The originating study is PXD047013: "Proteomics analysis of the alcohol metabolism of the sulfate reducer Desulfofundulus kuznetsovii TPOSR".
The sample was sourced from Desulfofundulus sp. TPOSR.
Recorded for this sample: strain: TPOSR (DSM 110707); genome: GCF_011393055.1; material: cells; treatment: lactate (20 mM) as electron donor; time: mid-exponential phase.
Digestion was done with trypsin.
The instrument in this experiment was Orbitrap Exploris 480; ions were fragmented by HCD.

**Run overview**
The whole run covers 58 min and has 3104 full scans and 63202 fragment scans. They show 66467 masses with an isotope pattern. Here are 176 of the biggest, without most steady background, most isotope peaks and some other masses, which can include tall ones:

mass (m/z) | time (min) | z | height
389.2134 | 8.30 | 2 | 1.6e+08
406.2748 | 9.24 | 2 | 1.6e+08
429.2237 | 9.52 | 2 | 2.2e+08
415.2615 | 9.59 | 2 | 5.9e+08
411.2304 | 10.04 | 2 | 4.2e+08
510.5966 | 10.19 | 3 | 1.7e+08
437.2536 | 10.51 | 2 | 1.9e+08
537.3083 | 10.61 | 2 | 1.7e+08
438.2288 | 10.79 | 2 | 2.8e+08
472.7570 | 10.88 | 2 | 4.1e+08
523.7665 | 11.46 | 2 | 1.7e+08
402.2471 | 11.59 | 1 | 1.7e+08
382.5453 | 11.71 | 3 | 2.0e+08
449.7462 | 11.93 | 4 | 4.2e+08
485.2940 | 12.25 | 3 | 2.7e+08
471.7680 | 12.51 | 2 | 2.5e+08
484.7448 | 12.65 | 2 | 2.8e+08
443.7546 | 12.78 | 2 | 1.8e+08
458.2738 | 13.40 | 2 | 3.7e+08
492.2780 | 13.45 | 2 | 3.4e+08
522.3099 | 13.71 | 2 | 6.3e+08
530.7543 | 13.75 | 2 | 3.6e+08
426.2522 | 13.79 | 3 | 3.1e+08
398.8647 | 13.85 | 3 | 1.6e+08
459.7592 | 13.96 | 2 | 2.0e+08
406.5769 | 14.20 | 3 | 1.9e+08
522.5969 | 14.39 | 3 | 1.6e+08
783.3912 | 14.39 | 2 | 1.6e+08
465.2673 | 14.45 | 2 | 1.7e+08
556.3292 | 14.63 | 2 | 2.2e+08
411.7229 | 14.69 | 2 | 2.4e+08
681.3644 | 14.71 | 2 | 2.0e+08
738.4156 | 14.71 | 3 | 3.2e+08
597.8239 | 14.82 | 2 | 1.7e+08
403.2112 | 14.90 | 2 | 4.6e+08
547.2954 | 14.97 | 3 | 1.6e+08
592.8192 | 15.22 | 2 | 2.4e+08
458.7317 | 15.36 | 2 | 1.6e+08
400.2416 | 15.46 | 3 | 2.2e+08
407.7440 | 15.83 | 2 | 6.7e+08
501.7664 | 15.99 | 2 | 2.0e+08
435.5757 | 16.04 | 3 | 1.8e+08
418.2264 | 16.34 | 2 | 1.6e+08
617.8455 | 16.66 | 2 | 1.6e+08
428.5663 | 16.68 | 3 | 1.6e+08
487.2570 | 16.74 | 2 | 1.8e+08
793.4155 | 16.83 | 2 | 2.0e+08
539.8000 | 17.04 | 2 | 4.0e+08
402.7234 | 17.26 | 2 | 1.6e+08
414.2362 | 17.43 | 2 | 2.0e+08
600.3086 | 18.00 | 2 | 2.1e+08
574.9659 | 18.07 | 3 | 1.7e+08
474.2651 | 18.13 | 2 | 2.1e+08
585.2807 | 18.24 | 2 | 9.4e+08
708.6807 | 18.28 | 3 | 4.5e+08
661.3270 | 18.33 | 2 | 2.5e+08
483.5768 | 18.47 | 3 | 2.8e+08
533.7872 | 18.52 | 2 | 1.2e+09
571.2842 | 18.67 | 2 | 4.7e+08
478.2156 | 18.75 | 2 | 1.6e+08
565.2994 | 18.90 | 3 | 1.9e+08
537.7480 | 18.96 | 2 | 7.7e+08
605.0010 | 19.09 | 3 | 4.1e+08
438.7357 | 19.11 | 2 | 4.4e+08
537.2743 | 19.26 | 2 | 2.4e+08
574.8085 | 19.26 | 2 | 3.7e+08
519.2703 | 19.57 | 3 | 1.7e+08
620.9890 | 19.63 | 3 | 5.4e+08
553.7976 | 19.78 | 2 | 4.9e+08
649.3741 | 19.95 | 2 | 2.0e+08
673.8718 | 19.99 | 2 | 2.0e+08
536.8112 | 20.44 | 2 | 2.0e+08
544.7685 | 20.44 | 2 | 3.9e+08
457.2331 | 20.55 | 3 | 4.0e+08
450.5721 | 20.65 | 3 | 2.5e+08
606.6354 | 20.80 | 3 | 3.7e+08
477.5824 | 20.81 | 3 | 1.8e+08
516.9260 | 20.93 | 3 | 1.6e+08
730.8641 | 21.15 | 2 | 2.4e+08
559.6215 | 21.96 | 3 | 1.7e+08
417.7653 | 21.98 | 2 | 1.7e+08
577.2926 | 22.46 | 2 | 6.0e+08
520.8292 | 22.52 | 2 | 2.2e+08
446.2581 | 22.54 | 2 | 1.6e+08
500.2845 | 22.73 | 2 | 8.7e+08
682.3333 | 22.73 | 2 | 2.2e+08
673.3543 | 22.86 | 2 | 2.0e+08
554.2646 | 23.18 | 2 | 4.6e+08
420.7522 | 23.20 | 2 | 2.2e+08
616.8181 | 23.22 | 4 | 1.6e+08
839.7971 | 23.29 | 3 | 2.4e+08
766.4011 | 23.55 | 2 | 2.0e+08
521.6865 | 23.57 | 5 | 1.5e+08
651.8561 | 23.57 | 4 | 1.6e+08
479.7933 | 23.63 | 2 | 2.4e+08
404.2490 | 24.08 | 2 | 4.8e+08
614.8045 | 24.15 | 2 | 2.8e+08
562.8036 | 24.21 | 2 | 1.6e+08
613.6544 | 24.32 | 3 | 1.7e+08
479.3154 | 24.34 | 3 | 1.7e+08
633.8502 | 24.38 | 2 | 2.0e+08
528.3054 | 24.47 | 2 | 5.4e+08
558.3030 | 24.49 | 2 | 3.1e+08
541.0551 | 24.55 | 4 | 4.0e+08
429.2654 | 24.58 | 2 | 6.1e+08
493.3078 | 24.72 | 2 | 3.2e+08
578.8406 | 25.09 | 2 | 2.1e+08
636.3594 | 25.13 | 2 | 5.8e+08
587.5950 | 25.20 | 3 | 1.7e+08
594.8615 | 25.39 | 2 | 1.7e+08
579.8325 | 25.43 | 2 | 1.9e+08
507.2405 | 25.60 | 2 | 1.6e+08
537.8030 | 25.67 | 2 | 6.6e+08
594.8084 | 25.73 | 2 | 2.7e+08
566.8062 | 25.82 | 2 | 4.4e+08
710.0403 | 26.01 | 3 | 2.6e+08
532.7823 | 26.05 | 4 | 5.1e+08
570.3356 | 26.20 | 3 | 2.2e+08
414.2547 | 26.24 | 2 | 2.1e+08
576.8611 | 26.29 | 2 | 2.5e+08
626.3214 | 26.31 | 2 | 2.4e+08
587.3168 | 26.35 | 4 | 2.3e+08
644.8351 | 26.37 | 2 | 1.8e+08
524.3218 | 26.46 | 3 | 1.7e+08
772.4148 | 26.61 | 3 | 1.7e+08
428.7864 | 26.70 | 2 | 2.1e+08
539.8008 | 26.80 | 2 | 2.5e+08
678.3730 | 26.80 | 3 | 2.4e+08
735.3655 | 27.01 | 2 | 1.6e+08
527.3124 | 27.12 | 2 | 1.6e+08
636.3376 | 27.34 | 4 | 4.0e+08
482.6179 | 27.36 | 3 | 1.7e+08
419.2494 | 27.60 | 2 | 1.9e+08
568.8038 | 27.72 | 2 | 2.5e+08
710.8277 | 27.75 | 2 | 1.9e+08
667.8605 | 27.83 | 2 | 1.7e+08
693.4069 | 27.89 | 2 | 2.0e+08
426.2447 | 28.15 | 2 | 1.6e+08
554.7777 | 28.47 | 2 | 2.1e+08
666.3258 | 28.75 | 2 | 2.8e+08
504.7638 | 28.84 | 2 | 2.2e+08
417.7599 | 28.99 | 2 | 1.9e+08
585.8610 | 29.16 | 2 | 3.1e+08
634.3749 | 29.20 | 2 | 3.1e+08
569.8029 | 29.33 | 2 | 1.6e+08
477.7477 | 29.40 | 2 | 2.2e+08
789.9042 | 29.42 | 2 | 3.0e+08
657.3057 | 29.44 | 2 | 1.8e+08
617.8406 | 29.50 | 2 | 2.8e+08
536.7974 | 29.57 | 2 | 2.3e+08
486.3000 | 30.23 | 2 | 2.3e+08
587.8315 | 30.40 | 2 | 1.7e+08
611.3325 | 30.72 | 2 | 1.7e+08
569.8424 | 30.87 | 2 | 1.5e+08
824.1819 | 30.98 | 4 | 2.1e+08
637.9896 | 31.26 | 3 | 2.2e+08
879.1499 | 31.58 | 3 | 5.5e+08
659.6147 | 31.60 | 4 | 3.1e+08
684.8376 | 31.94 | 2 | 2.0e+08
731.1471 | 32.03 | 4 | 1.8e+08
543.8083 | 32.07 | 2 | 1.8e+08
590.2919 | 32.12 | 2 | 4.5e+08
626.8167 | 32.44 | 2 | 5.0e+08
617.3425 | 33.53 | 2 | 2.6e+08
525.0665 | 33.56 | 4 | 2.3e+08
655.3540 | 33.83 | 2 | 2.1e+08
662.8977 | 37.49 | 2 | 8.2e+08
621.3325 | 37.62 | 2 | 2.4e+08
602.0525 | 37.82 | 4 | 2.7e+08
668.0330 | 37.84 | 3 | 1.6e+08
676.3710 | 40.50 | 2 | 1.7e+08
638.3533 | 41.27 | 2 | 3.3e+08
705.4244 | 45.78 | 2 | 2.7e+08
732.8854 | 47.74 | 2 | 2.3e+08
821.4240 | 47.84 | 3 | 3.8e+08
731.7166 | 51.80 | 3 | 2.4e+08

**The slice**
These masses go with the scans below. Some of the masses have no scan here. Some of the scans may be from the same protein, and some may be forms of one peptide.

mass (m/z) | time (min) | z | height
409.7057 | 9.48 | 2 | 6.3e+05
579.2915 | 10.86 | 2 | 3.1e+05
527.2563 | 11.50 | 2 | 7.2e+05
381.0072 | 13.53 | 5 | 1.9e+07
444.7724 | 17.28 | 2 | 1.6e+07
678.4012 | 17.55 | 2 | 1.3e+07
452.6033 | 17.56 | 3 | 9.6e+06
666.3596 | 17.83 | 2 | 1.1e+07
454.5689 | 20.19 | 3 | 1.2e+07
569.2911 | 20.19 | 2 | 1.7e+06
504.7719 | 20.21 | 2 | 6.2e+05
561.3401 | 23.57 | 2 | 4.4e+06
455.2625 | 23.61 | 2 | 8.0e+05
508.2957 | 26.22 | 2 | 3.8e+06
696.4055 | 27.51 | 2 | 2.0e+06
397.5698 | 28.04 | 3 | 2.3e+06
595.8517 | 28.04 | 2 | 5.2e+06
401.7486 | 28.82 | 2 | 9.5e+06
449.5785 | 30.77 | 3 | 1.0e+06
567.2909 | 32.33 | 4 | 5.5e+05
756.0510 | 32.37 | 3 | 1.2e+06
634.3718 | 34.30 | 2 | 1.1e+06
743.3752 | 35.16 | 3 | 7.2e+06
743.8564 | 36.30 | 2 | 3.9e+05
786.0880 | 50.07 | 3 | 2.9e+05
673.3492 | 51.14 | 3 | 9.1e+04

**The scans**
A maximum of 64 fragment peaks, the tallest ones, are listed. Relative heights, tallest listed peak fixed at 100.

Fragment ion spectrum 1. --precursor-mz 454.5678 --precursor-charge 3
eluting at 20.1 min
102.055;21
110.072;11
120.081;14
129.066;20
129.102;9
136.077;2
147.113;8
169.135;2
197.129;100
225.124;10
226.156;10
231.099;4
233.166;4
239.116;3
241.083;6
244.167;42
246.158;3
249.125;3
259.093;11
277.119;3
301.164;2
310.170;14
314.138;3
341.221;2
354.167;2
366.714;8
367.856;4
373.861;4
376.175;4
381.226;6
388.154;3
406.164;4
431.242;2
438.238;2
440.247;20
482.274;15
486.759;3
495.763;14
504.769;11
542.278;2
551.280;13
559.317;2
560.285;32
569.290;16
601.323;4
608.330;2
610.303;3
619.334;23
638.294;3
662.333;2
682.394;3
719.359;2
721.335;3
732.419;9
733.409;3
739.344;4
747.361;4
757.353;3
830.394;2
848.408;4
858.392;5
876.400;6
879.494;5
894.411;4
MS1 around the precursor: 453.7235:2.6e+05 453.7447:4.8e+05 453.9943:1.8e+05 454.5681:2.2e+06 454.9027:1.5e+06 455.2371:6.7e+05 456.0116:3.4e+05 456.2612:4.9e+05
Interpretation: (-18.01)-EIEEFLHTHPK
ID confidence: moderate, 75%
Other contenders: something else (very low, 25%)
From: Fatty-acyl-CoA synthase (SAMN02745219_01463, A0A1M6FGX7, Desulfofundulus thermosubterraneus), if the peptide is right
Peak labels: immonium E (102.055), immonium H (110.072), immonium F (120.081), y1-H2O (129.102), y1 (147.113), a2 (197.129), b2 (225.124), y2-H2O (226.156), int(EE-CO) (231.099), int(HT) (239.116), int(EE-H2O) (241.083), y2 (244.167), int(EF-CO) (249.125), int(EE) (259.093), int(EF) (277.119), y5-H2O++ (301.164), y5++ (310.170), b3 (354.167), y6++ (366.714), int(HTH) (376.175), y3 (381.226), int(EEF-H2O) (388.154), int(EEF) (406.164), y7-H2O++ (431.242), y7++ (440.247), y4 (482.274), y8-H2O++ (495.763), y8++ (504.769), y9-H2O++ (560.285), y9++ (569.290), y5-H2O (601.323), y5 (619.334), y6 (732.419), y7 (879.494)

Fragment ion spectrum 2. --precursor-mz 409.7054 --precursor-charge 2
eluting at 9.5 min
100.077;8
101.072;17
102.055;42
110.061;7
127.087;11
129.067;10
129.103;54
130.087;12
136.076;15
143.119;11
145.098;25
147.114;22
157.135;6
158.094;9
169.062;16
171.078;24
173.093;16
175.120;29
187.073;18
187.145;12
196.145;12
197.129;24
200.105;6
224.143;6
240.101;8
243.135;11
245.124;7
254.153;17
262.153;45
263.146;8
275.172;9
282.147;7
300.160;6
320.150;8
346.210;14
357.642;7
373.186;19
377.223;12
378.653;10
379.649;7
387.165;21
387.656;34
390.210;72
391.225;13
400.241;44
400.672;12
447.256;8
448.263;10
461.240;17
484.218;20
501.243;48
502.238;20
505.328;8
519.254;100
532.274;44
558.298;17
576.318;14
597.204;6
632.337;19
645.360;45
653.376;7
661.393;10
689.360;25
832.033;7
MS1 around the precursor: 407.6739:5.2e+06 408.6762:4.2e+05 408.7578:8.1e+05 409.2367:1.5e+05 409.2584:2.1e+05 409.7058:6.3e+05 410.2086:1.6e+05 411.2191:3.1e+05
Interpretation: EGLEQSR
ID confidence: very high, 99%
From: Probable phosphoglycerate mutase (SAMN02745219_03139, A0A1M6LFJ9, Desulfofundulus thermosubterraneus)
Peak labels: immonium Q (101.072), a1 (102.055), y1-NH3 (158.094), b2-H2O (169.062), y1 (175.120), b2 (187.073), y2-NH3 (245.124), y2 (262.153), b3-H2O (282.147), b3 (300.160), y3-NH3 (373.186), y3 (390.210), y4-H2O (501.243), y4 (519.254), y5 (632.337), y6 (689.360)

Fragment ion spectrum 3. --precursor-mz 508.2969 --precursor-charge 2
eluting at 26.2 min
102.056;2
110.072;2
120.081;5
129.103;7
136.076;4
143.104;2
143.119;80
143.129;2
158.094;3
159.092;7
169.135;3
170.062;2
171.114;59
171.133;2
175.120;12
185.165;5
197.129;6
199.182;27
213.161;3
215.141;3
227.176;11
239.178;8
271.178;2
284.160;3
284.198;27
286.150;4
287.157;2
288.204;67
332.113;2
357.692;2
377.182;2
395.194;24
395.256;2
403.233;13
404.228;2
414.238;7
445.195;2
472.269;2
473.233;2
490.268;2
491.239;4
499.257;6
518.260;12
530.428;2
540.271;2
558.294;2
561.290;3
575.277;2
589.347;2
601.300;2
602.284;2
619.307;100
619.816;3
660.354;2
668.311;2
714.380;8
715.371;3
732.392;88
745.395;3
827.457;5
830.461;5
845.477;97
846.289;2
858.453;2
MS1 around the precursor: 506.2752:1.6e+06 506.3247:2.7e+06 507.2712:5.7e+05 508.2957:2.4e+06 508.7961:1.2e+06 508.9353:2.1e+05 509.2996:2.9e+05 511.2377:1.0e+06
Interpretation: AVLLTDDIR
ID confidence: very high, 99%
From: Predicted nucleic acid-binding protein, contains PIN domain (SAMN02745219_02625, A0A1M6JJI7, Desulfofundulus thermosubterraneus)
Peak labels: a2 (143.119), y1-NH3 (158.094), b2 (171.114), y1 (175.120), int(VL-CO) (185.165), int(LT-H2O) (197.129), int(LL-CO) (199.182), int(VL) (213.161), int(LT) (215.141), int(LL) (227.176), y2-NH3 (271.178), b3 (284.198), y2 (288.204), int(TDD) (332.113), y6-H2O++ (357.692), y3 (403.233), y7-H2O++ (414.238), int(LTDD) (445.195), y4 (518.260), y5-H2O (601.300), y5-NH3 (602.284), y5 (619.307), y6-H2O (714.380), y6-NH3 (715.371), y6 (732.392), y7 (845.477)

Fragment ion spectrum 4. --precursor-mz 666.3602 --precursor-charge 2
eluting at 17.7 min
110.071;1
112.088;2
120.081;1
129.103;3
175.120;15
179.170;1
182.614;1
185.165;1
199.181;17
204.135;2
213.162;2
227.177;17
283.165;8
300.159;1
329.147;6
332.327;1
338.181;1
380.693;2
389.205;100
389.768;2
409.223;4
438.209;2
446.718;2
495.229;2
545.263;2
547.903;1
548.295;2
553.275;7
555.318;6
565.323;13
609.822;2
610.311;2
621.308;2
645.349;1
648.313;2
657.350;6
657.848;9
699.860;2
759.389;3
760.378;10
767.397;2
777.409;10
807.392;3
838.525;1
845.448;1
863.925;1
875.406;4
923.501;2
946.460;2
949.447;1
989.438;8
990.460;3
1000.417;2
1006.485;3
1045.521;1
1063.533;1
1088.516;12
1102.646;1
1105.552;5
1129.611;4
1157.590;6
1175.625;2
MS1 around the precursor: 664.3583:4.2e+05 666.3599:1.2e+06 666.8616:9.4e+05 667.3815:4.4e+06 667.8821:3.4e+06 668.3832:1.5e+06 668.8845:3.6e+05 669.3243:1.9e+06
Interpretation: LIVNDPDRAYR
ID confidence: very high, 99%
From: Uncharacterized conserved protein, contains tandem ACT domains (SAMN02745219_02954, A0A1M6KRE1, Desulfofundulus thermosubterraneus)
Peak labels: immonium R-NH3 (112.088), y1 (175.120), int(IV-CO) (185.165), a2 (199.181), int(IV) (213.162), b2 (227.177), int(VND) (329.147), y2 (338.181), y6-NH3++ (380.693), y6++ (389.205), y3 (409.223), y7-NH3++ (438.209), y7++ (446.718), y8-NH3++ (495.229), y4-NH3 (548.295), y9++ (553.275), b5 (555.318), y4 (565.323), y10++ (609.822), precursor-H2O++ (657.350), precursor-NH3++ (657.848), y6-H2O (759.389), y6-NH3 (760.378), b7 (767.397), y6 (777.409), y7-NH3 (875.406), b8 (923.501), y8-NH3 (989.438), y8 (1006.485), y9-NH3 (1088.516), y9 (1105.552), a10 (1129.611), b10 (1157.590)

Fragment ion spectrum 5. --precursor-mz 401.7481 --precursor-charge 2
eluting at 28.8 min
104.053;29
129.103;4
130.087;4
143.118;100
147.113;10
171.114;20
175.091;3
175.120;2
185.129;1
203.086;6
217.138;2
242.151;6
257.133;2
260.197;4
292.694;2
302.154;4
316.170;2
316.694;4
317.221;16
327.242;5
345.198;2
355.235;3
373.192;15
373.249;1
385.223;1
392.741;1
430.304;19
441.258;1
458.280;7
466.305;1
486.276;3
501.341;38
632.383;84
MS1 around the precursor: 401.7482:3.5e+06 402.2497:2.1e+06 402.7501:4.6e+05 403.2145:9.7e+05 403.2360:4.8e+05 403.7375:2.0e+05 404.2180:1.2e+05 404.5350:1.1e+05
Interpretation: GLMALGIK
ID confidence: very high, 99%
From: Fatty-acyl-CoA synthase (SAMN02745219_01463, A0A1M6FGX7, Desulfofundulus thermosubterraneus)
Peak labels: immonium M (104.053), y1-H2O (129.103), y1-NH3 (130.087), a2 (143.118), y1 (147.113), b2 (171.114), int(MA-CO) (175.091), int(AL) (185.129), int(MA) (203.086), int(ALG) (242.151), y2 (260.197), b3 (302.154), int(LMA) (316.170), y6++ (316.694), y3 (317.221), a4 (345.198), int(ALGI) (355.235), b4 (373.192), precursor-H2O++ (392.741), y4 (430.304), a5 (458.280), b5 (486.276), y5 (501.341), y6 (632.383)

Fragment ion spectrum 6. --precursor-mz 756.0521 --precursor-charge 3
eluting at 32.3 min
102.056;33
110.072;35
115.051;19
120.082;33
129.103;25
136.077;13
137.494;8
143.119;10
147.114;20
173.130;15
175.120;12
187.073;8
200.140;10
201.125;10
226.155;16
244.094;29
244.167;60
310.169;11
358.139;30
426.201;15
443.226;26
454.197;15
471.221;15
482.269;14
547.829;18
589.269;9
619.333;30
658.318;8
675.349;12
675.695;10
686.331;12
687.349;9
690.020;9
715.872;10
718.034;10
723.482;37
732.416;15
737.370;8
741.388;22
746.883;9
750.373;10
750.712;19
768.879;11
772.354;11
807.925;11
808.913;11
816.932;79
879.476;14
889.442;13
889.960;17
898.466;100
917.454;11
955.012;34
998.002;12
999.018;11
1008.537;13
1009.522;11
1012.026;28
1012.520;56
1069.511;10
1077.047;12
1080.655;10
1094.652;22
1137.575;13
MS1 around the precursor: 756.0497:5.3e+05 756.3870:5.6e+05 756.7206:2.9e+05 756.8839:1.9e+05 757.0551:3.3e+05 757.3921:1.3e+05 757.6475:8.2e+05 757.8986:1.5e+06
Interpretation: GGENIYPREIEEFLHTHPK
ID confidence: very high, 99%
From: Fatty-acyl-CoA synthase (SAMN02745219_01463, A0A1M6FGX7, Desulfofundulus thermosubterraneus)
Peak labels: immonium E (102.056), immonium H (110.072), b2 (115.051), immonium F (120.082), y1-H2O (129.103), immonium Y (136.077), y1 (147.114), int(GE) (187.073), y2-H2O (226.155), b3 (244.094), y2 (244.167), y5++ (310.169), b4 (358.139), a5 (443.226), b5-NH3 (454.197), b5 (471.221), y4 (482.269), y5 (619.333), y17+++ (718.034), y6 (732.416), precursor-NH3+++ (750.373), precursor-NH3+++ isotope (750.712), y13-H2O++ (807.925), y13++ (816.932), y7 (879.476), y14-H2O++ (889.442), y14-NH3++ (889.960), y14++ (898.466), y15++ (955.012), y8 (1008.537), y16++ (1012.026), y16++ isotope (1012.520), y9 (1137.575)

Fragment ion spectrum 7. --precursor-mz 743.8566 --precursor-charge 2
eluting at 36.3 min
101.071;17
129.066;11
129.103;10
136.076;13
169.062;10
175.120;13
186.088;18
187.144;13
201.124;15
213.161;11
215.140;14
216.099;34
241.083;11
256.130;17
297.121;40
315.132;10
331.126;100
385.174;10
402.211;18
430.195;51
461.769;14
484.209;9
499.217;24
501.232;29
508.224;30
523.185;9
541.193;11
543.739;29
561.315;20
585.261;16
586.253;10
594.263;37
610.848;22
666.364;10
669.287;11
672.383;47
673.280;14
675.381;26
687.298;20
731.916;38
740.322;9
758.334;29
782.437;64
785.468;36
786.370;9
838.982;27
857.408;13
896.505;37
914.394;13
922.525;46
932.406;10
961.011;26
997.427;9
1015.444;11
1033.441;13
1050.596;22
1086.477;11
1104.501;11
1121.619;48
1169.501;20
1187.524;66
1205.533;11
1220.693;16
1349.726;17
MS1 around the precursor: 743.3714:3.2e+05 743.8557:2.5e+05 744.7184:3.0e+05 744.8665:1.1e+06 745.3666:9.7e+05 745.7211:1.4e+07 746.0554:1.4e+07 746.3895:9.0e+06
Interpretation: no reliable match

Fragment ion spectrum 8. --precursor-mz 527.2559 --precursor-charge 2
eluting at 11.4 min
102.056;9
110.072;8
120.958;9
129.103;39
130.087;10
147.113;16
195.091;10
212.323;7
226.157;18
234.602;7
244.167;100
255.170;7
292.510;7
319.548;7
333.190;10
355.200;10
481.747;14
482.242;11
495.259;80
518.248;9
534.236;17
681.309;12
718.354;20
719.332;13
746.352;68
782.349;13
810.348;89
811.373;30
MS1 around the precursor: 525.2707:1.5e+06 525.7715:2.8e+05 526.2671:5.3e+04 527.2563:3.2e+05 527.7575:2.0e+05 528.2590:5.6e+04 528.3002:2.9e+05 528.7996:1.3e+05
Interpretation: not identified

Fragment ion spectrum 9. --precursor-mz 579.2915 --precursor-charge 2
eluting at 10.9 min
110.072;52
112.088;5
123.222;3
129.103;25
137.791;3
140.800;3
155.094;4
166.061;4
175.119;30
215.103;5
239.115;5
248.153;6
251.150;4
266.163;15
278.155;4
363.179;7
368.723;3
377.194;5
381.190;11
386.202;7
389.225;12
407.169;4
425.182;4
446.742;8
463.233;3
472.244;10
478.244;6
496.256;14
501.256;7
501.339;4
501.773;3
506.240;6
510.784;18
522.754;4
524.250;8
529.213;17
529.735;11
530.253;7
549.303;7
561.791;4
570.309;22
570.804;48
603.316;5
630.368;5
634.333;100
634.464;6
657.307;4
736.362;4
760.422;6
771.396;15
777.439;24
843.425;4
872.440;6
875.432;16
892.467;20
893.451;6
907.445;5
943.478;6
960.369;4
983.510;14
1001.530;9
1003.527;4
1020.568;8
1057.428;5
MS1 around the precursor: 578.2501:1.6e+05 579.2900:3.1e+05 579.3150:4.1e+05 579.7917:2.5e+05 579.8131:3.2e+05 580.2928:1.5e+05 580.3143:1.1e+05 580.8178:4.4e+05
Interpretation: VDATHPYAQR
ID confidence: very high, 99%
From: Cobalt-precorrin 6A reductase (SAMN02745219_00949, A0A1M6DKD1, Desulfofundulus thermosubterraneus)
Peak labels: immonium H (110.072), immonium R-NH3 (112.088), y1 (175.119), b2 (215.103), y6++ (386.202), int(DATH) (425.182), y8-H2O++ (463.233), y8++ (472.244), a5 (496.256), b5-H2O (506.240), b5 (524.250), y5 (634.333), y6 (771.396), y7 (872.440), y8 (943.478)

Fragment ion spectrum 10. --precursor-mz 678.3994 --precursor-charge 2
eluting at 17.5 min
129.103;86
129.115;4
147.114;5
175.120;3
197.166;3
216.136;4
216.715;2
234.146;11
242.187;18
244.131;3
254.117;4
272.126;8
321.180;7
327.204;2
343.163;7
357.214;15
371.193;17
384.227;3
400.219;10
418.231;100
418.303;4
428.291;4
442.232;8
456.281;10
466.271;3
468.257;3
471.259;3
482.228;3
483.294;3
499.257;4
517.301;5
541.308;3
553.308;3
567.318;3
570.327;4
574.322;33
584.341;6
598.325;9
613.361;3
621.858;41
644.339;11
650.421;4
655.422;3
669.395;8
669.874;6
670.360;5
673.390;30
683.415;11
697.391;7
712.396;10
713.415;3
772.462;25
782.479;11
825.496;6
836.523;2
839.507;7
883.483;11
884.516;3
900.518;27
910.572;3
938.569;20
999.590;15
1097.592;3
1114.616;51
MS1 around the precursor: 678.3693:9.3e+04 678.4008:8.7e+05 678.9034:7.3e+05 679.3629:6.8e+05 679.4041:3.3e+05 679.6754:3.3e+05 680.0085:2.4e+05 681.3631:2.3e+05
Interpretation: IKDVQVVGVPSSK
ID confidence: very high, 99%
From: Fatty-acyl-CoA synthase (SAMN02745219_01463, A0A1M6FGX7, Desulfofundulus thermosubterraneus)
Peak labels: y1-H2O (129.103), y1 (147.114), y2-H2O (216.136), y2 (234.146), b2 (242.187), int(KD) (244.131), int(PSS-H2O) (254.117), int(PSS) (272.126), y3 (321.180), int(VQV) (327.204), int(DVQ) (343.163), b3 (357.214), int(VPSS) (371.193), int(QVVG) (384.227), y4-H2O (400.219), y4 (418.231), a4 (428.291), int(DVQV) (442.232), b4 (456.281), int(KDVQ) (471.259), y5 (517.301), b5-NH3 (567.318), y6 (574.322), b5 (584.341), y12++ (621.858), precursor-H2O++ (669.395), y7 (673.390), b6 (683.415), y8 (772.462), b7 (782.479), b8 (839.507), y9-NH3 (883.483), y9 (900.518), a9 (910.572), b9 (938.569), y10 (999.590), y11-NH3 (1097.592), y11 (1114.616)

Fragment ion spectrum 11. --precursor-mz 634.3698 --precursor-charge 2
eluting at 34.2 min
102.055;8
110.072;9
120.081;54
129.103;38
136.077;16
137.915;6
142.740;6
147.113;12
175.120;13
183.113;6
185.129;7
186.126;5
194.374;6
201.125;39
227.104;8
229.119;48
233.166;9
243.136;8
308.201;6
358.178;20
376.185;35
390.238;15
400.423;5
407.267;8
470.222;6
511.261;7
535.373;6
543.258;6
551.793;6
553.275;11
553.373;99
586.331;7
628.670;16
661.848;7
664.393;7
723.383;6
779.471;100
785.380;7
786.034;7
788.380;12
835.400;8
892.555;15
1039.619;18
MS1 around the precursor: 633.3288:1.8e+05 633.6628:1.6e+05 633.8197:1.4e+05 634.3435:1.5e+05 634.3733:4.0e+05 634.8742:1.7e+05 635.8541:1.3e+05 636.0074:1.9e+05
Interpretation: EVFLPEPPLVK
ID confidence: very high, 99%
From: Predicted nucleic acid-binding protein, contains PIN domain (SAMN02745219_02625, A0A1M6JJI7, Desulfofundulus thermosubterraneus)
Peak labels: a1 (102.055), immonium F (120.081), y1-H2O (129.103), y1 (147.113), a2 (201.125), int(PE) (227.104), b2 (229.119), int(PPL) (308.201), b3-H2O (358.178), b3 (376.185), y7++ (390.238), int(PPLV) (407.267), y5 (553.373), b5 (586.331), y7 (779.471), y8 (892.555), y9 (1039.619)

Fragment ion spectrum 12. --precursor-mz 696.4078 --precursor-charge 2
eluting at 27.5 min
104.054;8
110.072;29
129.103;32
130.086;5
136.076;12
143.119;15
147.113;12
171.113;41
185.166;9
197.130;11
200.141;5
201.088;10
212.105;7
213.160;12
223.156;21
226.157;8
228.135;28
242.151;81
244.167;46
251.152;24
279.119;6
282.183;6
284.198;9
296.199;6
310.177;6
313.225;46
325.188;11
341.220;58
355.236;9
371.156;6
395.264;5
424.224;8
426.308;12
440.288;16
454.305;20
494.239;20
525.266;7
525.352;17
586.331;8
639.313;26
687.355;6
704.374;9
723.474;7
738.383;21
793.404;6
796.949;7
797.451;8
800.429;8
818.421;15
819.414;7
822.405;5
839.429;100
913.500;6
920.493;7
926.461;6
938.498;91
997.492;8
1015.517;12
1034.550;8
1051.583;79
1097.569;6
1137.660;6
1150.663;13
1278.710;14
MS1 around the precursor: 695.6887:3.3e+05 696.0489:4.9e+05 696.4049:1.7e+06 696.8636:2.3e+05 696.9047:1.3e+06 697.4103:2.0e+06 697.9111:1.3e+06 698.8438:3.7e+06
Interpretation: IGAVLVTVNTNYK
ID confidence: high, 90%
From: Fatty-acyl-CoA synthase (SAMN02745219_01463, A0A1M6FGX7, Desulfofundulus thermosubterraneus)
Peak labels: y1-H2O (129.103), y1-NH3 (130.086), immonium Y (136.076), a2 (143.119), y1 (147.113), b2 (171.113), int(VL-CO) (185.166), int(VL) (213.160), int(GAV) (228.135), b3 (242.151), int(AVL) (284.198), y2 (310.177), a4 (313.225), b4 (341.220), y3 (424.224), a5 (426.308), b5 (454.305), y4 (525.266), y5 (639.313), y6 (738.383), y7-NH3 (822.405), y7 (839.429), y8-H2O (920.493), y8 (938.498), y9-NH3 (1034.550), y9 (1051.583), y10 (1150.663), y12 (1278.710)
Apparently also in the isolation window: HLGGEPLNMGDAGAKIPALPK (3+), giving y2 (244.167), b2 (251.152), b5 (494.239), b7 (704.374), b8 (818.421), y12 (1137.660)

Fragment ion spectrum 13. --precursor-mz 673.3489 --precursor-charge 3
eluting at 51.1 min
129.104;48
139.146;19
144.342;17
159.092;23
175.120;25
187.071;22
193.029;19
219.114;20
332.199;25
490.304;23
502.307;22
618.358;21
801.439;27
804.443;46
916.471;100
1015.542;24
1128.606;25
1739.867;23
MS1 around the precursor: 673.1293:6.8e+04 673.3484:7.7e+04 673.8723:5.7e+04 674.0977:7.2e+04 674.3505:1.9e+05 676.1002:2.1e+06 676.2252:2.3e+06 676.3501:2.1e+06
Interpretation: GESLEDVVNASLWQTLTR
ID confidence: high, 90%
From: Protein-export membrane protein SecF (secF, A0A1M6H7T1, Desulfofundulus thermosubterraneus)
Peak labels: immonium W (159.092), y1 (175.120), b2 (187.071), y4 (490.304), y5 (618.358), y6 (804.443), y16++ (916.471)

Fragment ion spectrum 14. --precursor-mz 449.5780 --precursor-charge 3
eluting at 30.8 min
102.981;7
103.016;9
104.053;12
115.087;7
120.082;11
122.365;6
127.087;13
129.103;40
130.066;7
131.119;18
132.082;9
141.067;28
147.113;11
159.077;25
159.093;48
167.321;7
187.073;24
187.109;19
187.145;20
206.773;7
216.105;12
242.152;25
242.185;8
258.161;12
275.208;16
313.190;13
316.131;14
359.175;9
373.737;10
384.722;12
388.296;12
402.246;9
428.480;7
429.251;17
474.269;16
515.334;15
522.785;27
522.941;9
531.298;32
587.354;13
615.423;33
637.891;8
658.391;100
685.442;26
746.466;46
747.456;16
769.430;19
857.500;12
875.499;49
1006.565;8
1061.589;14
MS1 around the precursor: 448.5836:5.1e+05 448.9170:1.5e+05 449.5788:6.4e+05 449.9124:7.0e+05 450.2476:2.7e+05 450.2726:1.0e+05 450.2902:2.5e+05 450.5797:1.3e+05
Interpretation: ADVWEMGGLIKK
ID confidence: very high, 99%
From: NADH-quinone oxidoreductase subunit L (SAMN02745219_02987, A0A1M6KW67, Desulfofundulus thermosubterraneus)
Peak labels: immonium M (104.053), y1-H2O (129.103), y1 (147.113), a2 (159.077), immonium W (159.093), b2 (187.073), y2 (275.208), int(WE) (316.131), int(MGGL) (359.175), y7++ (373.737), y3 (388.296), y8-H2O++ (429.251), y9-NH3++ (522.785), y9++ (531.298), y6 (615.423), y7 (746.466), y8-H2O (857.500), y8 (875.499), y9 (1061.589)

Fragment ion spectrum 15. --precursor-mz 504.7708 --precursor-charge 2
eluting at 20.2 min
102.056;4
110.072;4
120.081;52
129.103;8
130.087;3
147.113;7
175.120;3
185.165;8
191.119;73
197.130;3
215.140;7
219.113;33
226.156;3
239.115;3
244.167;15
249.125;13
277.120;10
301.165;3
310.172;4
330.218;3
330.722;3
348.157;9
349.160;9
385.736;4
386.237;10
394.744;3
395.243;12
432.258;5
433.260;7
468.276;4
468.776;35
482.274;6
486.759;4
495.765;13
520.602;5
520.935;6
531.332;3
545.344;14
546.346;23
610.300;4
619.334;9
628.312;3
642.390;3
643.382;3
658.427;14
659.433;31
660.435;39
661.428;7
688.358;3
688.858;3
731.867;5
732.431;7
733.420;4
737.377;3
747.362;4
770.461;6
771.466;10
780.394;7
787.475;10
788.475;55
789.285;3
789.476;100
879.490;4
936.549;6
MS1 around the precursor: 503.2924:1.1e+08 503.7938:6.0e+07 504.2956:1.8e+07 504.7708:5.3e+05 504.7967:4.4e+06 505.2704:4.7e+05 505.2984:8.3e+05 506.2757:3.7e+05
Against scan 6, this peptide measures about 1257.61 Da lighter. Recurring here: scan 6's y1, y2, y4, y5, y5++ and y7.
Interpretation: EFLHTHPK
ID confidence: high, 95%
From: Fatty-acyl-CoA synthase (SAMN02745219_01463, A0A1M6FGX7, Desulfofundulus thermosubterraneus)
Peak labels: a1 (102.056), immonium H (110.072), immonium F (120.081), y1-H2O (129.103), y1-NH3 (130.087), y1 (147.113), y2-H2O (226.156), y2 (244.167), a2 (249.125), b2 (277.120), y5-H2O++ (301.165), y5++ (310.172), y4 (482.274), precursor-H2O++ (495.765), b5-H2O (610.300), y5 (619.334), b5 (628.312), b6-H2O (747.362), y7 (879.490)

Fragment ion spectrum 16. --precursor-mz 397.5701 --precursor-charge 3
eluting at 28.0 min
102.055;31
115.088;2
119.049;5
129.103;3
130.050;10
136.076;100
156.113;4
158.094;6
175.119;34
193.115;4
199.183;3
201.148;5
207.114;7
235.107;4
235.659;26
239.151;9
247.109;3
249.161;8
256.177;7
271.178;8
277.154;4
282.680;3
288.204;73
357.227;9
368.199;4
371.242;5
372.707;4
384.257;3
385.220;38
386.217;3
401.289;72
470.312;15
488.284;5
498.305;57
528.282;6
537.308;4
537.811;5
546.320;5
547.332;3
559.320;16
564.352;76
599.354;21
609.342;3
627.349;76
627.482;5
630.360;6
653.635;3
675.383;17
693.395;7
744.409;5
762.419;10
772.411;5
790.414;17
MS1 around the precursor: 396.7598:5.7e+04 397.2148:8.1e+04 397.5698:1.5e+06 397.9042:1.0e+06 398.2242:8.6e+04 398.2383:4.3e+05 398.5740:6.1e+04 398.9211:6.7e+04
Interpretation: VRELEYLLR
ID confidence: very high, 99%
From: Fatty-acyl-CoA synthase (SAMN02745219_01463, A0A1M6FGX7, Desulfofundulus thermosubterraneus)
Peak labels: immonium E (102.055), immonium Y (136.076), y1-NH3 (158.094), y1 (175.119), b3++ (193.115), y3++ (201.148), b2-NH3 (239.151), int(YL-CO) (249.161), b2 (256.177), y2-NH3 (271.178), int(YL) (277.154), y4++ (282.680), y2 (288.204), a3 (357.227), b3-NH3 (368.199), y3-NH3 (384.257), b3 (385.220), y3 (401.289), a4 (470.312), b4 (498.305), int(RELE) (528.282), y8-H2O++ (537.308), y8-H2O++ isotope (537.811), y8++ (546.320), y4-NH3 (547.332), y4 (564.352), a5 (599.354), b5-H2O (609.342), b5 (627.349), y5-H2O (675.383), y5 (693.395), a6 (762.419), b6-H2O (772.411), b6 (790.414)

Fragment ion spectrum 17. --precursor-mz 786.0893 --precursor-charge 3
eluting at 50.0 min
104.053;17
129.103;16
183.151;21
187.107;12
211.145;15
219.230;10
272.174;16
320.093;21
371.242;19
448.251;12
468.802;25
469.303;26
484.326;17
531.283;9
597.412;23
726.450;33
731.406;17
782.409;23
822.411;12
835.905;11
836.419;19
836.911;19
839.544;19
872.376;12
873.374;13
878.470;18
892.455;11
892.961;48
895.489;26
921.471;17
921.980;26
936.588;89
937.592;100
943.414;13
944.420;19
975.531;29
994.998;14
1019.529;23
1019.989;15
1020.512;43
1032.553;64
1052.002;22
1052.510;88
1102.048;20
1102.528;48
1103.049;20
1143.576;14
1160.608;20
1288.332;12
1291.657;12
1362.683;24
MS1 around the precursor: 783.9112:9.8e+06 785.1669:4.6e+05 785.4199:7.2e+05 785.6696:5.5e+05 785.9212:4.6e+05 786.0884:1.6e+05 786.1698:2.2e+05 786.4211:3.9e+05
Interpretation: QLGLSPADIVAMQGPFSLELNR
ID confidence: high, 90%
From: Cobalt-precorrin 6A reductase (SAMN02745219_00949, A0A1M6DKD1, Desulfofundulus thermosubterraneus)
Peak labels: immonium M (104.053), y4 (531.283), y6 (731.406), b8 (782.409), y15-H2O++ (836.419), y15-NH3++ (836.911), y7 (878.470), b9 (895.489), y8 (975.531), y9 (1032.553), y10-NH3 (1143.576), y10 (1160.608), y11 (1291.657), y12 (1362.683)

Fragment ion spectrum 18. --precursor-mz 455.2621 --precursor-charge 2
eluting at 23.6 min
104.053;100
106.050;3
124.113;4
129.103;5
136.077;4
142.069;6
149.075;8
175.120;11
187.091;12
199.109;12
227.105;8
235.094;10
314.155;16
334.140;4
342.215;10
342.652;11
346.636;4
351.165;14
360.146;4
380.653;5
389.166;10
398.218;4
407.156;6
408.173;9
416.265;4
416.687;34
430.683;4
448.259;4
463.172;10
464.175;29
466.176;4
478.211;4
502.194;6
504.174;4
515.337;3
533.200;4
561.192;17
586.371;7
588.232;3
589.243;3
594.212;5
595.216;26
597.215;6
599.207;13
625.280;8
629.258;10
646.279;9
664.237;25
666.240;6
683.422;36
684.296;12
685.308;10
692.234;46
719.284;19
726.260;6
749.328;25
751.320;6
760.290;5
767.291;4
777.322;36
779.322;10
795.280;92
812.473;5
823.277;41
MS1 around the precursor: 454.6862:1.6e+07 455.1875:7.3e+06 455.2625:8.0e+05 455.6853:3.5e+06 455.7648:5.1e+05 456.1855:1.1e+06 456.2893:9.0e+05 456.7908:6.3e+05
Interpretation: PEPAVIQR
ID confidence: high, 90%
From: Cobalt-precorrin 6A reductase (SAMN02745219_00949, A0A1M6DKD1, Desulfofundulus thermosubterraneus)
Peak labels: y1 (175.120), a2 (199.109), b2 (227.105), y6++ (342.215), y7-NH3++ (398.218), y3 (416.265), y4 (515.337), y5 (586.371), y6 (683.422), y7 (812.473)

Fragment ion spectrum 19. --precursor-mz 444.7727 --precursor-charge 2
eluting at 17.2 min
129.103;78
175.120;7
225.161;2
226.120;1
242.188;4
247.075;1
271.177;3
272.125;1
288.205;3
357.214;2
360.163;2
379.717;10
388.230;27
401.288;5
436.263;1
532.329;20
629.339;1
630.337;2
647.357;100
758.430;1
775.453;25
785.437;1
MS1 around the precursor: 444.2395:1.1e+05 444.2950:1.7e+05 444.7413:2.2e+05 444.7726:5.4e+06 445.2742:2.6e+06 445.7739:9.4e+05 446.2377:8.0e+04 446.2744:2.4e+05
Interpretation: IKDMIIR
ID confidence: moderate, 80%
Other contenders: LKDMIIR (very low, 15%)
From: Fatty-acyl-CoA synthase (SAMN02745219_01463, A0A1M6FGX7, Desulfofundulus thermosubterraneus)
Peak labels (first sequence): y1 (175.120), b2-NH3 (225.161), b2 (242.188), int(DM) (247.075), y2-NH3 (271.177), y2 (288.205), b3 (357.214), int(DMI) (360.163), y6-NH3++ (379.717), y6++ (388.230), y3 (401.288), precursor-NH3++ (436.263), y4 (532.329), y5-NH3 (630.337), y5 (647.357), y6-NH3 (758.430), y6 (775.453)

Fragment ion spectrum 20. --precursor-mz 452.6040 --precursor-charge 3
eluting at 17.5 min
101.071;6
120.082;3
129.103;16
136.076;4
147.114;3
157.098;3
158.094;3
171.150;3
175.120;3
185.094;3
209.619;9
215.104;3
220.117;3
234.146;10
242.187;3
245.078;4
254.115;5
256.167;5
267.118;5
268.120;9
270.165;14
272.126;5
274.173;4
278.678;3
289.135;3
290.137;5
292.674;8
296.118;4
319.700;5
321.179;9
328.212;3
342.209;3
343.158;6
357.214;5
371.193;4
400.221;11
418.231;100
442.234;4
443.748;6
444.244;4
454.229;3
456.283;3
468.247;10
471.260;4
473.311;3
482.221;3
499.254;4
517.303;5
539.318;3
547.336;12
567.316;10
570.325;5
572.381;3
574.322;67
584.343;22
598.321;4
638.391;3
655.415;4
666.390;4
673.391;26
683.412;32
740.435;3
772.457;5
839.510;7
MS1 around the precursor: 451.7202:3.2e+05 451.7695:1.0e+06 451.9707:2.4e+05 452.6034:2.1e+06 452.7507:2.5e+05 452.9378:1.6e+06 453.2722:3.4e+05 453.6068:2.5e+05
The same neutral mass as scan 10, in a different charge state and at about the same time. Recurring here: scan 10's y1, y2, y3, y4, y5, y6, y7 and y8.
Interpretation: IKDVQVVGVPSSK
ID confidence: very high, 99%
From: Fatty-acyl-CoA synthase (SAMN02745219_01463, A0A1M6FGX7, Desulfofundulus thermosubterraneus)
Peak labels: immonium Q (101.071), y1-H2O (129.103), y1 (147.114), int(VG) (157.098), int(PS) (185.094), y4++ (209.619), int(DV) (215.104), y2 (234.146), b2 (242.187), int(PSS-H2O) (254.115), int(VVG) (256.167), int(PSS) (272.126), b5++ (292.674), y3 (321.179), b6++ (342.209), b3 (357.214), int(VPSS) (371.193), y4-H2O (400.221), y4 (418.231), int(DVQV) (442.234), b4 (456.283), int(KDVQ) (471.260), y5 (517.303), b5-NH3 (567.316), y6 (574.322), b5 (584.343), a6 (655.415), b6-NH3 (666.390), y7 (673.391), b6 (683.412), y8 (772.457), b8 (839.510)

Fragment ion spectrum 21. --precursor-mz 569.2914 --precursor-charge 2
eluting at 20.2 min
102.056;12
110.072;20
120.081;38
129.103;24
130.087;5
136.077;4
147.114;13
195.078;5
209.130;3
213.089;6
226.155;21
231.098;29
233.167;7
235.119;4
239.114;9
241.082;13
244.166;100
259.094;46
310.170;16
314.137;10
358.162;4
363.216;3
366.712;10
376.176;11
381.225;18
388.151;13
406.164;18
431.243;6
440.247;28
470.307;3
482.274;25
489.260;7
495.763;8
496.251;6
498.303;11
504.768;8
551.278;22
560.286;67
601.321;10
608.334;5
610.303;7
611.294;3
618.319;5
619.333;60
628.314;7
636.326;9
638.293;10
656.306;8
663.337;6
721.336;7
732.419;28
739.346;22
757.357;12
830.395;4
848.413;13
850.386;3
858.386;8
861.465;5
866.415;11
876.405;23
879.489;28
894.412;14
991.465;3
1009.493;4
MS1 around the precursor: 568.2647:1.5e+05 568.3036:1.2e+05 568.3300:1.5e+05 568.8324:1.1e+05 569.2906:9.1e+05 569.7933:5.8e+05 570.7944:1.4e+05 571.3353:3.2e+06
Relative to scan 15, this peptide measures about 129.04 Da heavier. Shared peaks include that scan's y1, y2, y4, y5, y5++ and y7. Moved by the same mass: scan 15's b2 to 406.164 (b3 here), b5 to 757.357 (b6 here).
Interpretation: EEFLHTHPK
ID confidence: very high, 99%
From: Fatty-acyl-CoA synthase (SAMN02745219_01463, A0A1M6FGX7, Desulfofundulus thermosubterraneus)
Peak labels: a1 (102.056), immonium H (110.072), immonium F (120.081), y1-H2O (129.103), y1-NH3 (130.087), y1 (147.114), y2-H2O (226.155), a2 (231.098), int(HP) (235.119), int(HT) (239.114), b2-H2O (241.082), y2 (244.166), b2 (259.094), y5++ (310.170), int(HTH-H2O) (358.162), y3-H2O (363.216), y6++ (366.712), int(HTH) (376.176), y3 (381.225), b3-H2O (388.151), b3 (406.164), y7-H2O++ (431.243), y7++ (440.247), y4 (482.274), int(LHTH) (489.260), y8-H2O++ (495.763), y8-NH3++ (496.251), y8++ (504.768), precursor-H2O++ (560.286), y5-H2O (601.321), y5 (619.333), a5 (628.314), b5-H2O (638.293), b5 (656.306), y6 (732.419), b6-H2O (739.346), b6 (757.357), a7 (866.415), b7-H2O (876.405), y7 (879.489), b7 (894.412), b8 (991.465)

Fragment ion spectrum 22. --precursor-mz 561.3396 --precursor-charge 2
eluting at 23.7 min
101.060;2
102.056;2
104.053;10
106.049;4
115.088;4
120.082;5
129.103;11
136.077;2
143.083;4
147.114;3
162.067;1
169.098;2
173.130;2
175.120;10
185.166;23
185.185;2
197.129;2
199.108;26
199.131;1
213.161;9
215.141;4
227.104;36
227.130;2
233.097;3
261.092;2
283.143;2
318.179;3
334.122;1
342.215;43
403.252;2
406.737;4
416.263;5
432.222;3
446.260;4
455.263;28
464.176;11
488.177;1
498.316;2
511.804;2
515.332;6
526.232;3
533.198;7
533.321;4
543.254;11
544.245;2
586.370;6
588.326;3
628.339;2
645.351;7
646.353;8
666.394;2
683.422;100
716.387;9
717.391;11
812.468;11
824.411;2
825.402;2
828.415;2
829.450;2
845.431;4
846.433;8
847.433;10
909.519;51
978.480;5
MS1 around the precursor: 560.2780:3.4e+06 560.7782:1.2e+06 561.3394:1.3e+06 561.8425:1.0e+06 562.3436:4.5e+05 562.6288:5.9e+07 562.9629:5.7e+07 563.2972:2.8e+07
Compared with scan 18, this peptide measures about 212.16 Da heavier. The peaks in common include scan 18's y1, y3, y4, y5, y6, y6++ and y7.
Interpretation: VLPEPAVIQR
ID confidence: very high, 99%
From: Cobalt-precorrin 6A reductase (SAMN02745219_00949, A0A1M6DKD1, Desulfofundulus thermosubterraneus)
Peak labels: immonium E (102.056), int(PA) (169.098), y1 (175.120), a2 (185.166), int(PE-CO) (199.108), b2 (213.161), int(PE) (227.104), y6++ (342.215), y7++ (406.737), y3 (416.263), y8-H2O++ (446.260), y8++ (455.263), y9++ (511.804), y4 (515.332), y5 (586.370), y6-NH3 (666.394), y6 (683.422), y7 (812.468), y8 (909.519)

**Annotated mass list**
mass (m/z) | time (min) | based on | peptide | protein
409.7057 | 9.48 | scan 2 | EGLEQSR | Probable phosphoglycerate mutase (A0A1M6LFJ9)
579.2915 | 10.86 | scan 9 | VDATHPYAQR | Cobalt-precorrin 6A reductase (A0A1M6DKD1)
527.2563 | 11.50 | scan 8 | no label | -
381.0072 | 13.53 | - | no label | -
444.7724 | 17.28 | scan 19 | IKDMIIR (I or L uncertain) | Fatty-acyl-CoA synthase (A0A1M6FGX7)
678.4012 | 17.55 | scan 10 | IKDVQVVGVPSSK | Fatty-acyl-CoA synthase (A0A1M6FGX7)
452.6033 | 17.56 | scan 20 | IKDVQVVGVPSSK | Fatty-acyl-CoA synthase (A0A1M6FGX7)
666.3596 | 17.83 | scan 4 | LIVNDPDRAYR | Uncharacterized conserved protein, contains tandem ACT domains (A0A1M6KRE1)
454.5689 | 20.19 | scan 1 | (-18.01)-EIEEFLHTHPK (uncertain) | Fatty-acyl-CoA synthase (A0A1M6FGX7), if the peptide is right
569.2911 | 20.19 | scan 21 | EEFLHTHPK | Fatty-acyl-CoA synthase (A0A1M6FGX7)
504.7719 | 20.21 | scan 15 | EFLHTHPK | Fatty-acyl-CoA synthase (A0A1M6FGX7)
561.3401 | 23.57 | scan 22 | VLPEPAVIQR | Cobalt-precorrin 6A reductase (A0A1M6DKD1)
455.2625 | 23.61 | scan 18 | PEPAVIQR | Cobalt-precorrin 6A reductase (A0A1M6DKD1)
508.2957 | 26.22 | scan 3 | AVLLTDDIR | Predicted nucleic acid-binding protein, contains PIN domain (A0A1M6JJI7)
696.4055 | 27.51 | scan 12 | IGAVLVTVNTNYK | Fatty-acyl-CoA synthase (A0A1M6FGX7)
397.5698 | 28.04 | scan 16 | VRELEYLLR | Fatty-acyl-CoA synthase (A0A1M6FGX7)
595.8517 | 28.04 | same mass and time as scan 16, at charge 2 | VRELEYLLR | Fatty-acyl-CoA synthase (A0A1M6FGX7)
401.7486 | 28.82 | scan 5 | GLMALGIK | Fatty-acyl-CoA synthase (A0A1M6FGX7)
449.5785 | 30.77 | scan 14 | ADVWEMGGLIKK | NADH-quinone oxidoreductase subunit L (A0A1M6KW67)
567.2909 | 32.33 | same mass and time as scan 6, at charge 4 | GGENIYPREIEEFLHTHPK | Fatty-acyl-CoA synthase (A0A1M6FGX7)
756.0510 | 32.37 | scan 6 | GGENIYPREIEEFLHTHPK | Fatty-acyl-CoA synthase (A0A1M6FGX7)
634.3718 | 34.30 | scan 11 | EVFLPEPPLVK | Predicted nucleic acid-binding protein, contains PIN domain (A0A1M6JJI7)
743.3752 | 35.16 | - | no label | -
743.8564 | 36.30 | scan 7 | no label | -
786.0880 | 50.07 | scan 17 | QLGLSPADIVAMQGPFSLELNR | Cobalt-precorrin 6A reductase (A0A1M6DKD1)
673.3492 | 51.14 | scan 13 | GESLEDVVNASLWQTLTR | secF

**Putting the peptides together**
- Scans 3 and 11: 2 peptides of Predicted nucleic acid-binding protein, contains PIN domain (SAMN02745219_02625, A0A1M6JJI7, Desulfofundulus thermosubterraneus). These scans cover residues 61-71 and 100-108 of its 167 residues.
- Scans 5, 6, 10, 12, 15, 16, 19, 20 and 21: 8 peptides of Fatty-acyl-CoA synthase (SAMN02745219_01463, A0A1M6FGX7, Desulfofundulus thermosubterraneus). These scans cover residues 50-57, 82-103 and 439-477 of its 554 residues. Scan 1 may belong here too.
- Scans 9, 17, 18 and 22: 4 peptides of Cobalt-precorrin 6A reductase (SAMN02745219_00949, A0A1M6DKD1, Desulfofundulus thermosubterraneus). These scans cover residues 68-77, 156-165 and 168-189 of its 257 residues.